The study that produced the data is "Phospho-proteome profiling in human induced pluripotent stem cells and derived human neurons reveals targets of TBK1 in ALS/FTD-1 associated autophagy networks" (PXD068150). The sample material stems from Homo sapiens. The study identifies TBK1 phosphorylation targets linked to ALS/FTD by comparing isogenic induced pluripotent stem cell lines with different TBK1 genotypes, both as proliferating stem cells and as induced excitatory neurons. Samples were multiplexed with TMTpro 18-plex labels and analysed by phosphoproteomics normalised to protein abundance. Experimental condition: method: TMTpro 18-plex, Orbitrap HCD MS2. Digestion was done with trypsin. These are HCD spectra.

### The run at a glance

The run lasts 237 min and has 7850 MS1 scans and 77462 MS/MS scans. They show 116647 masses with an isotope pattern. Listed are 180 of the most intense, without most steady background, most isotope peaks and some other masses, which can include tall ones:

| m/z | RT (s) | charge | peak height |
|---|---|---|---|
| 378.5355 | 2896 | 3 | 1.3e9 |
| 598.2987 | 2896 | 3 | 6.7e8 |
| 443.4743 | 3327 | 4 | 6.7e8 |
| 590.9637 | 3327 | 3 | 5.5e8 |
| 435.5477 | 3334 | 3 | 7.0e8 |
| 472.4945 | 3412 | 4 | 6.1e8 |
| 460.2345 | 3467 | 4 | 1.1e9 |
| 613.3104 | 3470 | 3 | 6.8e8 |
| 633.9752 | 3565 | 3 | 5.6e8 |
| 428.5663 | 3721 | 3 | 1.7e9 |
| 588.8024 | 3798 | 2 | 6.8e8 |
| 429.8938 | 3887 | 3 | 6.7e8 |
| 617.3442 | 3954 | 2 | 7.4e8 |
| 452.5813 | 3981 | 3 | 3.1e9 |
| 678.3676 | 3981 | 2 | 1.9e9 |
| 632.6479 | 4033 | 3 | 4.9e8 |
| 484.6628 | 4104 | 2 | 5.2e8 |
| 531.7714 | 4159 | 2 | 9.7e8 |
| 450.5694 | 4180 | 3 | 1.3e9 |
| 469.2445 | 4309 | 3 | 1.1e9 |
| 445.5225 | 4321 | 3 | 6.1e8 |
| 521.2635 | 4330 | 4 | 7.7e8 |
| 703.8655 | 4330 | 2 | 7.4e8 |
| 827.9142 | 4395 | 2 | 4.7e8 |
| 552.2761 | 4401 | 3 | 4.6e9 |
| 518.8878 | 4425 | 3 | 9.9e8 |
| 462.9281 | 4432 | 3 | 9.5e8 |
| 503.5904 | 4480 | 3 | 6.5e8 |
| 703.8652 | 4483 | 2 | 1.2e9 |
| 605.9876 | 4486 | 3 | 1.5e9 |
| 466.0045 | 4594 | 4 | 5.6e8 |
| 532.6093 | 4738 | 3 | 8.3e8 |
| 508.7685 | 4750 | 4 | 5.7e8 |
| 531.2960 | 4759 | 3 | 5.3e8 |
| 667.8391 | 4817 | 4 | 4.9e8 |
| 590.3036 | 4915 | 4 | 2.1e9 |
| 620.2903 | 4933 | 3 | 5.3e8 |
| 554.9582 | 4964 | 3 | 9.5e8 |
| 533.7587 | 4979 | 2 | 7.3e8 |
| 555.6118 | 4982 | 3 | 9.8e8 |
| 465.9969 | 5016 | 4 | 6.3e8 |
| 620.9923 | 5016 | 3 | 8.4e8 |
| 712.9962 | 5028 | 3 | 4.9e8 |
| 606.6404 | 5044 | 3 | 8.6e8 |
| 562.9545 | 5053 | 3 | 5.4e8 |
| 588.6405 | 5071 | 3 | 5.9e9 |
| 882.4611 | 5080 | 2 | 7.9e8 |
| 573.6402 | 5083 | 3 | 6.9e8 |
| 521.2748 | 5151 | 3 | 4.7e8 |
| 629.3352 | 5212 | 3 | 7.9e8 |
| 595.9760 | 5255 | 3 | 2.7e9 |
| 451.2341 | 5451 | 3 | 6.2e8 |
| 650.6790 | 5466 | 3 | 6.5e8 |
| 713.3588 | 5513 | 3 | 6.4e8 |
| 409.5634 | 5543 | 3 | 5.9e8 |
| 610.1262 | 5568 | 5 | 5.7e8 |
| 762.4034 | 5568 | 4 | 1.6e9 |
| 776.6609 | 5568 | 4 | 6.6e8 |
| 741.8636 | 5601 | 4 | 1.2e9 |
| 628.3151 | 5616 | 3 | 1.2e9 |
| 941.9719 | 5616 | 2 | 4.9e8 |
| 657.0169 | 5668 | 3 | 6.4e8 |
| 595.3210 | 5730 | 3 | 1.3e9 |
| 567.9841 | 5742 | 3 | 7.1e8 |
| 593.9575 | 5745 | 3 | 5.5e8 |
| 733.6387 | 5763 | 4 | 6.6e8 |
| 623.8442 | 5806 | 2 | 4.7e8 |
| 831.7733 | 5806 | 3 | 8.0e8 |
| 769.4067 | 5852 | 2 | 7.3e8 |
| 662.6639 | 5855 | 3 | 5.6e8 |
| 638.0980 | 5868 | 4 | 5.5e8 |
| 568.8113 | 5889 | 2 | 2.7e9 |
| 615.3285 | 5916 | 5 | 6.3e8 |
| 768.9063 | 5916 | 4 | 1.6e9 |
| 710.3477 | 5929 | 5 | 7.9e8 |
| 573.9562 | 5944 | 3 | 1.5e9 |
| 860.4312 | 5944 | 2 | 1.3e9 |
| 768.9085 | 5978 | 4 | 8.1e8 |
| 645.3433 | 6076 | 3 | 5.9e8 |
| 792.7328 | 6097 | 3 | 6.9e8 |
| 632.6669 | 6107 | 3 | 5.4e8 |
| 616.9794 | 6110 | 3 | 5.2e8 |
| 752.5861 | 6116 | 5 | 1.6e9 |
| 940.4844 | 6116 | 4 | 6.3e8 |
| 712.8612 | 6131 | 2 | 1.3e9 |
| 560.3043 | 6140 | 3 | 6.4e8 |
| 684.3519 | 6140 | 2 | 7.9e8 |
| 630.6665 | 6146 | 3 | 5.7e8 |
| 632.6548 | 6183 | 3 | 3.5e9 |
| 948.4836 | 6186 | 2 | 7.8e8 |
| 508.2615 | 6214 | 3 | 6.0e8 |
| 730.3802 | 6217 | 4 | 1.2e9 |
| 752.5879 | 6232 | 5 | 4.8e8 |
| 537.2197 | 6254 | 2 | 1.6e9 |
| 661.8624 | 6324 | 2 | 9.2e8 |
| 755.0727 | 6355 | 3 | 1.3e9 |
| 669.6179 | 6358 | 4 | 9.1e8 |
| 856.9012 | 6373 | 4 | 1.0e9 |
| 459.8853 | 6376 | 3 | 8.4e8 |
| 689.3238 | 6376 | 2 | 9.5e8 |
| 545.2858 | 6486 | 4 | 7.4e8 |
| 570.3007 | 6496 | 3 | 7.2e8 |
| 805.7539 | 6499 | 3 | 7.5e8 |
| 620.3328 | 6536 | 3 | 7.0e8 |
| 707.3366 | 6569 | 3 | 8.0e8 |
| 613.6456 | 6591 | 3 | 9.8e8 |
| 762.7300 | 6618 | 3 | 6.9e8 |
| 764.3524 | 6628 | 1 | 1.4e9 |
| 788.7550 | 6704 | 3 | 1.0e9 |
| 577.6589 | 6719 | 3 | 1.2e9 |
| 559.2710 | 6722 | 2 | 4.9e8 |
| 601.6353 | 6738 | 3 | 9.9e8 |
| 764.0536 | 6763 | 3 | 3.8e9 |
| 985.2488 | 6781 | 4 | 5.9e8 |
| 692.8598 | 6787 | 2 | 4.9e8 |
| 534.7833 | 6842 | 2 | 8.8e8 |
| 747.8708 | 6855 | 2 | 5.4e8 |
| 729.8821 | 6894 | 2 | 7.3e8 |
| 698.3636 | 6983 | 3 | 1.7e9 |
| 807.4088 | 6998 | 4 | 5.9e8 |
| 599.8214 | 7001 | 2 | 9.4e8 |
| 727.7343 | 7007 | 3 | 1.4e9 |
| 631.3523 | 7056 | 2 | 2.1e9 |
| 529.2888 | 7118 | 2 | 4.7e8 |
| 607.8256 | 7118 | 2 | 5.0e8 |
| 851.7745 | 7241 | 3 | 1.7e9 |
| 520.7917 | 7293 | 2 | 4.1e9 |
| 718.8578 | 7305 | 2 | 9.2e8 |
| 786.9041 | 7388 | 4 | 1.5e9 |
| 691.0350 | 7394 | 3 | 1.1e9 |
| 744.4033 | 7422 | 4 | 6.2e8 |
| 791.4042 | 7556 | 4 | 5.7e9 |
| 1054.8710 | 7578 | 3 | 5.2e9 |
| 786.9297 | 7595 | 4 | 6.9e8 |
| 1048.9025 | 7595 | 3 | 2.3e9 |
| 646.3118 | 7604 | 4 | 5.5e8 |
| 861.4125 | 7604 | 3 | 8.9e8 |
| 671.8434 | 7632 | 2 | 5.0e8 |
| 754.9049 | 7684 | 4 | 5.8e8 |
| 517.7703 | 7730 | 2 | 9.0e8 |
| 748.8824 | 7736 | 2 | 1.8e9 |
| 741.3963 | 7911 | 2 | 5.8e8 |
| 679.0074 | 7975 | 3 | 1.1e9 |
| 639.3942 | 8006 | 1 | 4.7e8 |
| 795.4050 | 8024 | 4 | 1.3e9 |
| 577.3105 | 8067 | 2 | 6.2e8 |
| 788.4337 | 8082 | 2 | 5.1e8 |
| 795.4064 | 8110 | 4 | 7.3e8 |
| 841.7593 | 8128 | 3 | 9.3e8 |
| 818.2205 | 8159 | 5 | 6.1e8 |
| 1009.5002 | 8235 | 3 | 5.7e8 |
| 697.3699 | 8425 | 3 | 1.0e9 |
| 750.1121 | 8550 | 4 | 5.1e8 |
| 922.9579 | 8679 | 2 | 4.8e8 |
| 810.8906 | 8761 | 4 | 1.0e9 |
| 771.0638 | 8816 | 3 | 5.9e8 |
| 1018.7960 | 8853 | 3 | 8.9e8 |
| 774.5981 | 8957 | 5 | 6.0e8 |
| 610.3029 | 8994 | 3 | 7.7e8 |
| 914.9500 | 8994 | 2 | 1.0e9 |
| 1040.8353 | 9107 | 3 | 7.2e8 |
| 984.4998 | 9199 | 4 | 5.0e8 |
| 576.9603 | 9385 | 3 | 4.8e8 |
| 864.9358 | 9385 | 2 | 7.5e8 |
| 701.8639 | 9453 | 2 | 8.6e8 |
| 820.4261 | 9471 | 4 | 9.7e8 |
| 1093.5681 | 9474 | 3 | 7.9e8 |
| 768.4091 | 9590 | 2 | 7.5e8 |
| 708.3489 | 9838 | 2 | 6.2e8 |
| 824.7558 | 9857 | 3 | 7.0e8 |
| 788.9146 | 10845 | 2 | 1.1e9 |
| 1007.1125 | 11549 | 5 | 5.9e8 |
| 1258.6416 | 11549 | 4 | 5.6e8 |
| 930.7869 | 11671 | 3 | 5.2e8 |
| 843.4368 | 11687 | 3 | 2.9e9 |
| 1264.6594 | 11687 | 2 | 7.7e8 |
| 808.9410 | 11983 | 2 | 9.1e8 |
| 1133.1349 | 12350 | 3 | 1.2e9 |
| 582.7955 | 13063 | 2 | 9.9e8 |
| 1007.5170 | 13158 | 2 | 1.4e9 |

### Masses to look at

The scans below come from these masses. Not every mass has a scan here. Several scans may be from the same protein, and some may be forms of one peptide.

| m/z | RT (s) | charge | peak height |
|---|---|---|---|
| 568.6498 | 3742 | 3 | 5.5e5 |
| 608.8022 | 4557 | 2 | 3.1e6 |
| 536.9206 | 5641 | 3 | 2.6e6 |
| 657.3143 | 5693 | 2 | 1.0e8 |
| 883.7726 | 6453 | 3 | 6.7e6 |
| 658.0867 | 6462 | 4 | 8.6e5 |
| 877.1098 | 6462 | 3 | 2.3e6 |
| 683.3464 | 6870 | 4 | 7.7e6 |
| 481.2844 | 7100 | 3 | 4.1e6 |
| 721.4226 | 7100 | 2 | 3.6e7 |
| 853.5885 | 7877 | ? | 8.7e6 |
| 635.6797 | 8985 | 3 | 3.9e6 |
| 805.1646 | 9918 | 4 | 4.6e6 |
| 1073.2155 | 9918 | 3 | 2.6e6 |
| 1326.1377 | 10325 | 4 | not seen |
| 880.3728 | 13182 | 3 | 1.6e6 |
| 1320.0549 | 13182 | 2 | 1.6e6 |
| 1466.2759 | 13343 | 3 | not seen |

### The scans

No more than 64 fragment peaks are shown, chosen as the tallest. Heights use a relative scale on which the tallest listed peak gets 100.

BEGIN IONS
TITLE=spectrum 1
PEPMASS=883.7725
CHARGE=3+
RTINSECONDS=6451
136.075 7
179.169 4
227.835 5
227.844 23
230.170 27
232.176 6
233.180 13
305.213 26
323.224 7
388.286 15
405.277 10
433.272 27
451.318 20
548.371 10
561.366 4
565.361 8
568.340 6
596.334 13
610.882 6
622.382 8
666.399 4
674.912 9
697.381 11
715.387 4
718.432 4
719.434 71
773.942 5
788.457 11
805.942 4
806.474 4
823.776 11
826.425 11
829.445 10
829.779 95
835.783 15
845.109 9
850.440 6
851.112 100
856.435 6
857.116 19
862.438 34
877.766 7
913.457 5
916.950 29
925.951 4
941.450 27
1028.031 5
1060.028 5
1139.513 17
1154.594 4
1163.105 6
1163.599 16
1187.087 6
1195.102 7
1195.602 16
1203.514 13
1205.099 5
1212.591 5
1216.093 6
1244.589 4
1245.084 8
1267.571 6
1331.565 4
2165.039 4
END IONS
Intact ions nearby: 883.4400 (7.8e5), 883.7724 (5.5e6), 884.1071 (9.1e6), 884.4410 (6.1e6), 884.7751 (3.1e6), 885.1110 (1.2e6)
Assigned peaks:
mz,ion
136.075,immonium Y
305.213,tag ion
405.277,a1
433.272,b1
451.318,y1
561.366,internal QK(tmtpro)
565.361,y2
568.340,a2
596.334,b2
610.882,y6-H3PO4++
622.382,y3
674.912,y7-H3PO4++
697.381,b3
715.387,y7-NH3++
719.434,y4
788.457,y5-H3PO4
805.942,y9-H3PO4++
826.425,b4
851.112,prec-H3PO4+++
862.438,prec-CH4SO+++
877.766,prec-H2O+++
913.457,a5
916.950,b10-H3PO4++
941.450,b5
1060.028,y13-H3PO4++
1139.513,b7-CH4SO
1203.514,b7
1267.571,b8-CH4SO
1331.565,b8
Peptide: (tmtpro)-QYTEDM(ox)DQK(tmtpro)S(ph)PGNK(tmtpro) (99%)

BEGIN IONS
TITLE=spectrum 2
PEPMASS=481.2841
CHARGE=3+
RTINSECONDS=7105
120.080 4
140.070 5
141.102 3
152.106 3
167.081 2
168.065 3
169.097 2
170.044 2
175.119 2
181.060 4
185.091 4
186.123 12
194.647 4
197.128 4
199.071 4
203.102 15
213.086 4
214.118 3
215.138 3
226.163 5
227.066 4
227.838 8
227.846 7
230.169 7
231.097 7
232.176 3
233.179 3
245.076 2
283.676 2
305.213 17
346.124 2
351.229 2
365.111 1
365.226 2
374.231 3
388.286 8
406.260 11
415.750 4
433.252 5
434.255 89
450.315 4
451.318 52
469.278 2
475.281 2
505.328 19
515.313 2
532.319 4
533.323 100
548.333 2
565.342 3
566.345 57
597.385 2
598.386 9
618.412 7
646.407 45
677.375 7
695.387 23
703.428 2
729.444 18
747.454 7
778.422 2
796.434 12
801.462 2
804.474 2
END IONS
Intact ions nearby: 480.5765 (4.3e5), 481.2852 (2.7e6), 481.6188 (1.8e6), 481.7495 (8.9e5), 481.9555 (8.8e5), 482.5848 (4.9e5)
Assigned peaks:
mz,ion
197.128,internal LT-H2O
203.102,internal TE-CO
213.086,internal TE-H2O
215.138,internal LT
226.163,y1++
227.066,internal ED-H2O
231.097,internal TE
245.076,internal ED
283.676,y2++
305.213,tag ion
346.124,internal TED
406.260,a1
434.255,b1
451.318,y1
475.281,prec-H2O+++
505.328,a2
515.313,b2-H2O
533.323,b2
548.333,y2-H2O
566.345,y2
618.412,a3
646.407,b3
677.375,y3-H2O
695.387,y3
729.444,b4-H2O
747.454,b4
778.422,y4-H2O
796.434,y4
Peptide: (tmtpro)-EVLTEDK(tmtpro) (98%)

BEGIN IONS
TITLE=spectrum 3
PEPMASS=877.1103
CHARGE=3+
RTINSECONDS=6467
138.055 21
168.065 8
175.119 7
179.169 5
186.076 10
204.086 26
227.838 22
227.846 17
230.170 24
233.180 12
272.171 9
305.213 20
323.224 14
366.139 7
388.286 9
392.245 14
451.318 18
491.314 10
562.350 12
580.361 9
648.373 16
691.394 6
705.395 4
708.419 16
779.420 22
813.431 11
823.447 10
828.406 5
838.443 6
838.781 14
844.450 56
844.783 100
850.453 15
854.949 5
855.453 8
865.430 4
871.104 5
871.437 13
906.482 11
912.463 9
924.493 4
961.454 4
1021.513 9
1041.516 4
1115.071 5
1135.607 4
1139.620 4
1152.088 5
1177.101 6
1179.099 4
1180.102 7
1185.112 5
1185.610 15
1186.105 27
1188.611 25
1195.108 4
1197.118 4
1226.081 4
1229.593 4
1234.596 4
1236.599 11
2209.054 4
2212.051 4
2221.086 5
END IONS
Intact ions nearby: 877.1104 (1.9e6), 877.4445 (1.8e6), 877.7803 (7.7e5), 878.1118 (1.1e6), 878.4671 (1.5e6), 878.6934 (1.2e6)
Assigned peaks:
mz,ion
305.213,tag ion
392.245,b1
451.318,y1
491.314,b2
562.350,b3
580.361,y2
648.373,b7++
691.394,y3-NH3
705.395,b8++
708.419,y3
813.431,b10++
823.447,y4
844.450,prec-H3PO4+++
844.783,prec-H3PO4+++ isotope
854.949,b11-H3PO4++
855.453,b11-H3PO4++ isotope
871.104,prec-H2O+++
871.437,prec-NH3+++
906.482,y5-H3PO4
912.463,b12-H3PO4++
961.454,b12++
1021.513,y6-H3PO4
1236.599,y8-H3PO4
Peptide: (tmtpro)-SVAGK(tmtpro)EDNTDT(ph)DQEK(tmtpro) (95%)

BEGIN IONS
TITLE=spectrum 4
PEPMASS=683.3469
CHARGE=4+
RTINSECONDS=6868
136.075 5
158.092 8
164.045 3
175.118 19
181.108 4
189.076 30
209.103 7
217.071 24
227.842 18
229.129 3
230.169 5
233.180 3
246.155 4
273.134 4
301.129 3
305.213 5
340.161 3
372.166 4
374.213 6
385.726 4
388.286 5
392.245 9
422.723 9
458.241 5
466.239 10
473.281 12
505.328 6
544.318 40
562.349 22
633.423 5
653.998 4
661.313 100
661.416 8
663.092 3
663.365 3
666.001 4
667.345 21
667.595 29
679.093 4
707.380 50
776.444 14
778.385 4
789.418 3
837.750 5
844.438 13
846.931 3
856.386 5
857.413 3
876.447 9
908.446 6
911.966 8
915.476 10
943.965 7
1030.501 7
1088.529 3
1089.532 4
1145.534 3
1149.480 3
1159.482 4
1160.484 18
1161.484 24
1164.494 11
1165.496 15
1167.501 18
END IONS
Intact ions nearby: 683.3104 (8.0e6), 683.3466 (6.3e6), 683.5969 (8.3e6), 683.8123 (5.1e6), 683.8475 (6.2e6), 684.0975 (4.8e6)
Assigned peaks:
mz,ion
136.075,immonium Y
158.092,y1-NH3
175.118,y1
229.129,y2-NH3
246.155,y2
305.213,tag ion
372.166,internal AHY
374.213,y3
392.245,b1
422.723,y7++
458.241,y8++
473.281,y4
505.328,b2
544.318,y5
562.349,b3
633.423,a4
661.416,b4
667.345,prec-CH4SO++++
667.595,prec-CH4SO++++ isotope
679.093,prec-NH3++++
707.380,y6
776.444,b5
778.385,internal DDK(tmtpro)D
789.418,y11++
844.438,y7
846.931,y12++
908.446,b11++
915.476,y8
943.965,b12++
1030.501,y9
1089.532,b8-CH4SO
1145.534,y10
Peptide: (tmtpro)-SLGVDM(ox)DDK(tmtpro)DDAHYAVQAR (99%)

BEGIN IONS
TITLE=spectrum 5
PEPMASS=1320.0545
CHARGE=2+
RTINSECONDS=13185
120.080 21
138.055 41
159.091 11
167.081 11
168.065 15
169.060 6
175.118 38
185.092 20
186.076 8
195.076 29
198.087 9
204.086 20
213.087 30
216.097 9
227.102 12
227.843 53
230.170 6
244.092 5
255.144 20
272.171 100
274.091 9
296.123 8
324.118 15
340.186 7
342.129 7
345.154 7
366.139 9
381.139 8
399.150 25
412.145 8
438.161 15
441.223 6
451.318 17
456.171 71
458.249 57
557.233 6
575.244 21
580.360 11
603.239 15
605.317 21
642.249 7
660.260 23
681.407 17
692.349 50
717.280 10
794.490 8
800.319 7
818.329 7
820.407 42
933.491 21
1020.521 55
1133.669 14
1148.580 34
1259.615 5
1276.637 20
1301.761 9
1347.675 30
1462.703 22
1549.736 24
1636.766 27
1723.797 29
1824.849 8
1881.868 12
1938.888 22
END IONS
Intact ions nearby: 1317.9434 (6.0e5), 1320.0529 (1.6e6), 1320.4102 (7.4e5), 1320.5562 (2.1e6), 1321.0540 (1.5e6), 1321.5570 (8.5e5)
Assigned peaks:
mz,ion
120.080,immonium F
159.091,immonium W
175.118,y1
198.087,internal QS-H2O
213.087,b2-H3PO4
216.097,internal QS
244.092,internal EGG
255.144,y2-NH3
272.171,y2
342.129,b3-H3PO4
399.150,b4-H3PO4
441.223,y3-NH3
456.171,b5-H3PO4
458.249,y3
603.239,b6-H3PO4
605.317,y4
660.260,b7-H3PO4
692.349,y5
717.280,b8-H3PO4
818.329,b9-H3PO4
820.407,y6
933.491,y7
1020.521,y8
1148.580,y9
1259.615,y10-NH3
1276.637,y10
1347.675,y11
1462.703,y12
1549.736,y13
1636.766,y14
1723.797,y15
1824.849,y16
1881.868,y17
1938.888,y18
Peptide: (ac)-ST(ph)EGGFGGTSSSDAQQSLQSFWPR (55%) / (ac)-S(ph)TEGGFGGTSSSDAQQSLQSFWPR (40%)

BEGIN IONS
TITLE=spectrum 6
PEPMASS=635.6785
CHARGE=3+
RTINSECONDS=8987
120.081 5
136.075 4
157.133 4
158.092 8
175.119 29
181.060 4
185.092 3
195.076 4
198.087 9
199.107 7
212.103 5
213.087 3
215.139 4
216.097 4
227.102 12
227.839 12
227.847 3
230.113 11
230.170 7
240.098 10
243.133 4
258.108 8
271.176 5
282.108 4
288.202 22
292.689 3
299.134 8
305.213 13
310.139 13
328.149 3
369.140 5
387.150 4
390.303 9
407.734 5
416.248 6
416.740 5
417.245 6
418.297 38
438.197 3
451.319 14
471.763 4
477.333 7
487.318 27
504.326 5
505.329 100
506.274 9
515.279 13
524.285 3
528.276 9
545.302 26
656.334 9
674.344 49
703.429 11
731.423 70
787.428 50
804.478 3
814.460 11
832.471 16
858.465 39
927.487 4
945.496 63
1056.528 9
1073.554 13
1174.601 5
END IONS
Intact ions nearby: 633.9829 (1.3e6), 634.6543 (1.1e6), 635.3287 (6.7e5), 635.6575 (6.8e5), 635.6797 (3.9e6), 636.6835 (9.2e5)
Assigned peaks:
mz,ion
158.092,y1-NH3
175.119,y1
185.092,internal SP
198.087,internal QS-H2O
199.107,internal PE-CO
212.103,internal TQ-H2O
215.139,internal IE-CO
216.097,internal QS
227.102,internal PE
230.113,internal TQ
240.098,internal EQ-H2O
243.133,internal IE
258.108,internal EQ
271.176,y2-NH3
288.202,y2
305.213,tag ion
310.139,internal PET-H2O
328.149,internal PET
369.140,internal EQE-H2O
387.150,internal EQE
390.303,a1
417.245,y3
418.297,b1
477.333,a2
487.318,b2-H2O
505.329,b2
528.276,y4-NH3
545.302,y4
656.334,y5-H2O
674.344,y5
703.429,a4
731.423,b4
787.428,y6
804.478,a5
814.460,b5-H2O
832.471,b5
858.465,y7
927.487,y8-H2O
945.496,y8
1056.528,y9-NH3
1073.554,y9
1174.601,y10
Peptide: (tmtpro)-LSPETQSAIEQEIR (99%)

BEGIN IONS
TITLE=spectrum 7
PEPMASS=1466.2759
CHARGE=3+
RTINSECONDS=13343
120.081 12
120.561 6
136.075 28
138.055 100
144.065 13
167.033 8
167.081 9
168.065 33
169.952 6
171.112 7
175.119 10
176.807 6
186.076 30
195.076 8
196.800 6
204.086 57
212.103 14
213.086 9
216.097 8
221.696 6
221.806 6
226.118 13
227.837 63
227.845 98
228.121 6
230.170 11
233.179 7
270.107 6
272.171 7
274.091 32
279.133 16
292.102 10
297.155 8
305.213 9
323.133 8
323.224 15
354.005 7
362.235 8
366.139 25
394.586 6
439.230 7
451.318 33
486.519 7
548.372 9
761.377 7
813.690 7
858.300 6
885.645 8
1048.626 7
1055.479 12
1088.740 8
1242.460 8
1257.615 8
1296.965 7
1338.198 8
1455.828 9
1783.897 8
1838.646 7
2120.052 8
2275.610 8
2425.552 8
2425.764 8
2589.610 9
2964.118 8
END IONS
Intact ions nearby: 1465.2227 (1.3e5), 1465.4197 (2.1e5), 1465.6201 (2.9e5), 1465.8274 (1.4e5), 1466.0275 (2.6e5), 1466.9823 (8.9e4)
Assigned peaks: no ion series assigned
Peptide: no peptide assigned

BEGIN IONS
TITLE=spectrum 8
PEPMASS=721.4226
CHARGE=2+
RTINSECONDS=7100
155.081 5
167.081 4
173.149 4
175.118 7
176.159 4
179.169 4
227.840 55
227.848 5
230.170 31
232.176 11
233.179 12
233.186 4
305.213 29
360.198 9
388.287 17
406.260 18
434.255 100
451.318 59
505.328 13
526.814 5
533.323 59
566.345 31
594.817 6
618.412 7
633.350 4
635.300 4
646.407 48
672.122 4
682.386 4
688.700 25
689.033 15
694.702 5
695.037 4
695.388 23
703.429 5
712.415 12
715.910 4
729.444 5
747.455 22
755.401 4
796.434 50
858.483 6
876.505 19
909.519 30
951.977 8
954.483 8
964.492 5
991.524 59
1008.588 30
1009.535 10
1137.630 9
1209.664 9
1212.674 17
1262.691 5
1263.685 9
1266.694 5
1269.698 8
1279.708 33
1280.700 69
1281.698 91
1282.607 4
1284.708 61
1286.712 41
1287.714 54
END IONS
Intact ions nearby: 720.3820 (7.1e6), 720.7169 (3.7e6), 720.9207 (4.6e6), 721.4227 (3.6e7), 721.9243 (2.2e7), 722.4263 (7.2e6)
Same neutral mass as scan 2, at another charge and at about the same time. Recurring here: that scan's b1, b2, b3, b4, y1, y2, y3 and y4.
Assigned peaks:
mz,ion
305.213,tag ion
406.260,a1
434.255,b1
451.318,y1
505.328,a2
533.323,b2
566.345,y2
618.412,a3
646.407,b3
695.388,y3
712.415,prec-H2O++
729.444,b4-H2O
747.455,b4
796.434,y4
858.483,b5-H2O
876.505,b5
909.519,y5
991.524,b6
1008.588,y6
Peptide: (tmtpro)-EVLTEDK(tmtpro) (99%)

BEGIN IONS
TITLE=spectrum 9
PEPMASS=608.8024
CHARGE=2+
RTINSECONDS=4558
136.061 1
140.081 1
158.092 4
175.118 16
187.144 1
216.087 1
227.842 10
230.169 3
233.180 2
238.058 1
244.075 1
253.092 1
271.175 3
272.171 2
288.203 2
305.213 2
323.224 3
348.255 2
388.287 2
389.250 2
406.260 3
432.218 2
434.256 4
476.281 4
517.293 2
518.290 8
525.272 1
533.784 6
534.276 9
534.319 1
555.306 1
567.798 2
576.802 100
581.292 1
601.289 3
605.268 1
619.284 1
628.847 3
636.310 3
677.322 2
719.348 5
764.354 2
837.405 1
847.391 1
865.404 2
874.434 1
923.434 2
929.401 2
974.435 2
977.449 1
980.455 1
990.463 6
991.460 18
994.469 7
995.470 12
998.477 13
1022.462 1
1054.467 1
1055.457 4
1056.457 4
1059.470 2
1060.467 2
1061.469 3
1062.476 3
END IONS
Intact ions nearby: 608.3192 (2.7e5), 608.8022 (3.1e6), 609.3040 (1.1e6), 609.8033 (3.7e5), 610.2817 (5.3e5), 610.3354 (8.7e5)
Assigned peaks:
mz,ion
158.092,y1-NH3
175.118,y1
271.175,y2-NH3
288.203,y2
305.213,tag ion
389.250,y3
406.260,a1
434.256,b1
476.281,y4
517.293,b2-CH4SO
576.802,prec-CH4SO++
581.292,b2
619.284,y5-NH3
636.310,y5
677.322,b3-CH4SO
719.348,y6-CH4SO
764.354,b4-CH4SO
865.404,b5-CH4SO
929.401,b5
Peptide: (tmtpro)-EM(ox)C(cam)STLR (90%)

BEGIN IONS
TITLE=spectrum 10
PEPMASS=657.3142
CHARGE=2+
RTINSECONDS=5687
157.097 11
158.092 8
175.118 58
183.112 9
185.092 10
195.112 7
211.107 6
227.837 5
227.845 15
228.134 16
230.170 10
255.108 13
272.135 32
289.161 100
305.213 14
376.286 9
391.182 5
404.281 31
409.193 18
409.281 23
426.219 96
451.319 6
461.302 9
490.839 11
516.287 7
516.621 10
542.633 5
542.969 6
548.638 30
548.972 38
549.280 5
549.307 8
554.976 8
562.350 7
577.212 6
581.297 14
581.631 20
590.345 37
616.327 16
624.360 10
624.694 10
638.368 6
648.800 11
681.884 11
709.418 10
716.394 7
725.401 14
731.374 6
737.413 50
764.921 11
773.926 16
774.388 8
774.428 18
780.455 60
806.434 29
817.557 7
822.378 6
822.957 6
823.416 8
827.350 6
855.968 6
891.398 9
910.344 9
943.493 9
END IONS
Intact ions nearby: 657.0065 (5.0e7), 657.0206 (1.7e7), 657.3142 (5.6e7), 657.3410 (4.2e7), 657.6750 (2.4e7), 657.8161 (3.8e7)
Assigned peaks:
mz,ion
158.092,y1-NH3
175.118,y1
272.135,y2-NH3
289.161,y2
305.213,tag ion
376.286,a1
404.281,b1
409.193,y3-NH3
426.219,y3
461.302,b2
562.350,a3
577.212,y4
590.345,b3
648.800,prec-NH3++
709.418,a4
737.413,b4
910.344,y7
Peptide: (tmtpro)-VGEFC(triox)HNR (90%)

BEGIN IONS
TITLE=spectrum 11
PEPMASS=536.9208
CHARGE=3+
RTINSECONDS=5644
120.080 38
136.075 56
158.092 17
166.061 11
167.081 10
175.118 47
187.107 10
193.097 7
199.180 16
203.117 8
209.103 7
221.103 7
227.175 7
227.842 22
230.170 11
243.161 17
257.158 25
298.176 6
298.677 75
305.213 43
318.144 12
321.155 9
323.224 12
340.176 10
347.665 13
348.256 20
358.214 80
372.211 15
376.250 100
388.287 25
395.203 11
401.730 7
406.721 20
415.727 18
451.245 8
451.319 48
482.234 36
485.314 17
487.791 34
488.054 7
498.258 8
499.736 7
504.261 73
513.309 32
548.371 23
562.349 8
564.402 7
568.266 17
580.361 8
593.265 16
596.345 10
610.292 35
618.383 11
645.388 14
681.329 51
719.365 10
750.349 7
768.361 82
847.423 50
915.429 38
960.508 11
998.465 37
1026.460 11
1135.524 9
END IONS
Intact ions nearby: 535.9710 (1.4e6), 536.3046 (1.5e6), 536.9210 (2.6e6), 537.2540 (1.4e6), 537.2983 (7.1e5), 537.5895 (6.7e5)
Assigned peaks:
mz,ion
120.080,immonium F
136.075,immonium Y
158.092,y1-NH3
175.118,y1
257.158,b2++
298.677,b3-H3PO4++
305.213,tag ion
321.155,y2-NH3
347.665,b3++
348.256,a1
372.211,b4-H3PO4++
376.250,b1
395.203,y3
415.727,b5-H3PO4++
451.245,b6-H3PO4++
482.234,y4
485.314,a2
499.736,y9-H3PO4++
504.261,prec-H3PO4+++
513.309,b2
568.266,y10-H3PO4++
593.265,y5-NH3
596.345,b3-H3PO4
610.292,y5
681.329,y6
750.349,y7-H2O
768.361,y7
915.429,y8
998.465,y9-H3PO4
1135.524,y10-H3PO4
Peptide: (tmtpro)-AHT(ph)FSAQSGYR (99%)

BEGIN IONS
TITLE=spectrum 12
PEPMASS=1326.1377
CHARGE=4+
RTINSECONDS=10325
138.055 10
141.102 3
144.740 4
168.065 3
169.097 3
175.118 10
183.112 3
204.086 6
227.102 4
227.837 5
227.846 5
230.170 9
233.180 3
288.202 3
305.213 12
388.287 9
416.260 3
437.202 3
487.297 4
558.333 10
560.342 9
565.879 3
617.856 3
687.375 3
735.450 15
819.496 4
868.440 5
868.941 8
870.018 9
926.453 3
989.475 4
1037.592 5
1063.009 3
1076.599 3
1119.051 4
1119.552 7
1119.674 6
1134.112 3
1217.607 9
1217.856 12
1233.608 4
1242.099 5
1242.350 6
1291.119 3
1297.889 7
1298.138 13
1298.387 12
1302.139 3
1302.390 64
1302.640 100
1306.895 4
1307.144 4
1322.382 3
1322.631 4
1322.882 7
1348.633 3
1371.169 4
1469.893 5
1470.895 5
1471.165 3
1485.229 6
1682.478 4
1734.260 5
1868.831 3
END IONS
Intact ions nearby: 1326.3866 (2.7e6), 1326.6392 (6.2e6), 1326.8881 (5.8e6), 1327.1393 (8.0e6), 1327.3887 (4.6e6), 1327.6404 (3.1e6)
Assigned peaks: no ion series assigned
Peptide: none found

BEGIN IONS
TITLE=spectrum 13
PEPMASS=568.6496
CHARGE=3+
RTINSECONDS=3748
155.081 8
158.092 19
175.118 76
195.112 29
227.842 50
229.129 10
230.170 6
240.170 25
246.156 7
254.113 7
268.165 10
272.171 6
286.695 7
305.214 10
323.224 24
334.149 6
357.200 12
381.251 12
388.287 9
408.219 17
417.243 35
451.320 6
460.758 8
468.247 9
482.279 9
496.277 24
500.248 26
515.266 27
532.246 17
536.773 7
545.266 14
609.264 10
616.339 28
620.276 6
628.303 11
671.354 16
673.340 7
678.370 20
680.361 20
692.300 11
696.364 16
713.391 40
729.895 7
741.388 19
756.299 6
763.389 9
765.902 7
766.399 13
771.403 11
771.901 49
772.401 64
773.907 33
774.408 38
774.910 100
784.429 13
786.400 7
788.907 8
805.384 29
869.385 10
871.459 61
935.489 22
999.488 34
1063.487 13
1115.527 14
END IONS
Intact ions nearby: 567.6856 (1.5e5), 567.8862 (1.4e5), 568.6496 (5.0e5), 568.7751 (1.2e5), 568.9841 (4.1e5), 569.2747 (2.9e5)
Assigned peaks:
mz,ion
158.092,y1-NH3
175.118,y1
229.129,y2-NH3
246.156,y2
286.695,b2-NH3++
305.214,tag ion
357.200,y7++
417.243,b4++
460.758,b5++
468.247,internal PPSSV
496.277,b6++
616.339,y6
671.354,b10-H2O++
680.361,b10++
696.364,y7-NH3
713.391,y7
729.895,b11++
784.429,y8
871.459,y9
1115.527,y11
Peptide: (tmtpro)-KREDSAPPSSVAR (95%)

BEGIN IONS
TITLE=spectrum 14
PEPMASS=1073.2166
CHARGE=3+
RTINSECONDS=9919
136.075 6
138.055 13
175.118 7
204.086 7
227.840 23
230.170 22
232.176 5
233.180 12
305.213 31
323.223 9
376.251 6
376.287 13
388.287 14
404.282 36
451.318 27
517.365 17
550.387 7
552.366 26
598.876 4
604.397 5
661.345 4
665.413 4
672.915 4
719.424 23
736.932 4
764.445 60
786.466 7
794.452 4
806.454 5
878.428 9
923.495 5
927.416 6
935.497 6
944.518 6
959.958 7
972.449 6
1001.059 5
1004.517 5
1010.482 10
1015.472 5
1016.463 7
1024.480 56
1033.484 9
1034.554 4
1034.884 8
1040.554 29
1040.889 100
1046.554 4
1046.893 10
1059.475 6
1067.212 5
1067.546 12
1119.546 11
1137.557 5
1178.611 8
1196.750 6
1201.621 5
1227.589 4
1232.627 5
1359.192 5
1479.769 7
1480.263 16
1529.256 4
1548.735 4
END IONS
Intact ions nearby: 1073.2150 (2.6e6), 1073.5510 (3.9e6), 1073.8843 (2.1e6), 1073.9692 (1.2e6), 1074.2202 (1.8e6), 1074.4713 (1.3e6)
Assigned peaks:
mz,ion
305.213,tag ion
376.287,a1
404.282,b1
451.318,y1
517.365,b2
552.366,y2
598.876,y5++
604.397,b3
719.424,b4
736.932,y7++
764.445,y4
786.466,y8++
806.454,b5
935.497,b6
944.518,y12++
1001.059,y13++
1004.517,b7-H3PO4
1040.554,prec-H3PO4+++
1040.889,prec-H3PO4+++ isotope
1067.212,prec-H2O+++
1067.546,prec-NH3+++
1119.546,b8-H3PO4
1178.611,b17-H3PO4++
1196.750,y5
1227.589,b17++
1232.627,b9-H3PO4
1548.735,b13-H3PO4
Peptide: (tmtpro)-VISDSES(ph)DIGGSDVEFK(tmtpro)PDTK(tmtpro) (95%)

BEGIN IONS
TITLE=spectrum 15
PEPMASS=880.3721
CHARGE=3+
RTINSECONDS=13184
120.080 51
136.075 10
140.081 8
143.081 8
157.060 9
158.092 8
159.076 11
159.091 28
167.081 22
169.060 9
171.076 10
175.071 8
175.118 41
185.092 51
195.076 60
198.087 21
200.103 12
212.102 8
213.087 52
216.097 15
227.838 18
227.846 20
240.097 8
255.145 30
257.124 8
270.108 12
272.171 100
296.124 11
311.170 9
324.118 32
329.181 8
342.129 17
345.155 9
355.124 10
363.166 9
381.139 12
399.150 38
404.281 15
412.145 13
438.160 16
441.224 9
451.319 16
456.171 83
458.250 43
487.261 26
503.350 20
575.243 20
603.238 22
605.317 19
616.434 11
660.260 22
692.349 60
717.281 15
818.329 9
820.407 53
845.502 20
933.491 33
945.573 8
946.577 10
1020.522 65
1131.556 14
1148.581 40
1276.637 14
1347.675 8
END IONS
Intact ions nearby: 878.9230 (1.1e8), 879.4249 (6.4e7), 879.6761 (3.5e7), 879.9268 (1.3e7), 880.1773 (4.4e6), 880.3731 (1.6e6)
Assigned peaks:
mz,ion
120.080,immonium F
157.060,internal SS-H2O
158.092,y1-NH3
159.076,internal GT
159.091,immonium W
175.071,internal SS
175.118,y1
198.087,internal QS-H2O
200.103,internal AQ
213.087,b2-H3PO4
216.097,internal QS
255.145,y2-NH3
257.124,internal QQ
272.171,y2
311.170,internal QSL-H2O
329.181,internal QSL
342.129,b3-H3PO4
345.155,internal QSF-H2O
363.166,internal QSF
399.150,b4-H3PO4
441.224,y3-NH3
456.171,b5-H3PO4
458.250,y3
603.238,b6-H3PO4
605.317,y4
660.260,b7-H3PO4
692.349,y5
717.281,b8-H3PO4
818.329,b9-H3PO4
820.407,y6
933.491,y7
1020.522,y8
1131.556,y9-NH3
1148.581,y9
1276.637,y10
1347.675,y11
Peptide: (ac)-S(ph)TEGGFGGTSSSDAQQSLQSFWPR (65%) / (ac)-ST(ph)EGGFGGTSSSDAQQSLQSFWPR (35%)

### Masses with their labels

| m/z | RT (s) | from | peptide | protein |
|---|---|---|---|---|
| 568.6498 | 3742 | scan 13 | (tmtpro)-KREDSAPPSSVAR | GTPBP4 |
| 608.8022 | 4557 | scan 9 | (tmtpro)-EM(ox)C(cam)STLR | MIOS |
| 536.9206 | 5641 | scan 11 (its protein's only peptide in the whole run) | (tmtpro)-AHT(ph)FSAQSGYR | DCBLD1 (rests on one peptide) |
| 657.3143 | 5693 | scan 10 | (tmtpro)-VGEFC(triox)HNR | UBA1 |
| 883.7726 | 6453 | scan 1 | (tmtpro)-QYTEDM(ox)DQK(tmtpro)S(ph)PGNK(tmtpro) | MIOS |
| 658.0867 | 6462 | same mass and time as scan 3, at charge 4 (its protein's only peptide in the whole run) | (tmtpro)-SVAGK(tmtpro)EDNTDT(ph)DQEK(tmtpro) | KIF21A (rests on one peptide) |
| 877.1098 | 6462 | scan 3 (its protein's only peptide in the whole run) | (tmtpro)-SVAGK(tmtpro)EDNTDT(ph)DQEK(tmtpro) | KIF21A (rests on one peptide) |
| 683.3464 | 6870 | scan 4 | (tmtpro)-SLGVDM(ox)DDK(tmtpro)DDAHYAVQAR | GTPBP4 |
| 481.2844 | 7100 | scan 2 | (tmtpro)-EVLTEDK(tmtpro) | UBA1 |
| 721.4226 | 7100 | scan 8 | (tmtpro)-EVLTEDK(tmtpro) | UBA1 |
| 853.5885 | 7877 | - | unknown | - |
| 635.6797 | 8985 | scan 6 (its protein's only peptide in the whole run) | (tmtpro)-LSPETQSAIEQEIR | YME1L1 (rests on one peptide) |
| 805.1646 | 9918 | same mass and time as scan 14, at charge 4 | (tmtpro)-VISDSES(ph)DIGGSDVEFK(tmtpro)PDTK(tmtpro) | MSH6 |
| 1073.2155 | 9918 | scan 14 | (tmtpro)-VISDSES(ph)DIGGSDVEFK(tmtpro)PDTK(tmtpro) | MSH6 |
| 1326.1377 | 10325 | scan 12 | unknown | - |
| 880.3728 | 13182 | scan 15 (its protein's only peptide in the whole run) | (ac)-S(ph)TEGGFGGTSSSDAQQSLQSFWPR (site uncertain) | NFYC (rests on one peptide) |
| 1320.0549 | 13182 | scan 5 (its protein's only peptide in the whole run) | (ac)-ST(ph)EGGFGGTSSSDAQQSLQSFWPR (site uncertain) | NFYC (rests on one peptide) |
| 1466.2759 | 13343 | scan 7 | unknown | - |

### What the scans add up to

- Scans 1 and 9: 2 peptides of GATOR2 complex protein MIOS (MIOS, Q9NXC5). These scans cover residues 435-448 and 574-580 of its 875 residues.
- Scans 2, 8 and 10: 2 peptides of Ubiquitin-like modifier-activating enzyme 1 (UBA1, P22314). These scans cover residues 175-182 and 437-443 of its 1058 residues.
- Scans 4 and 13: 2 peptides of GTP-binding protein 4 (GTPBP4, Q9BZE4). These scans cover residues 526-544 and 554-566 of its 634 residues.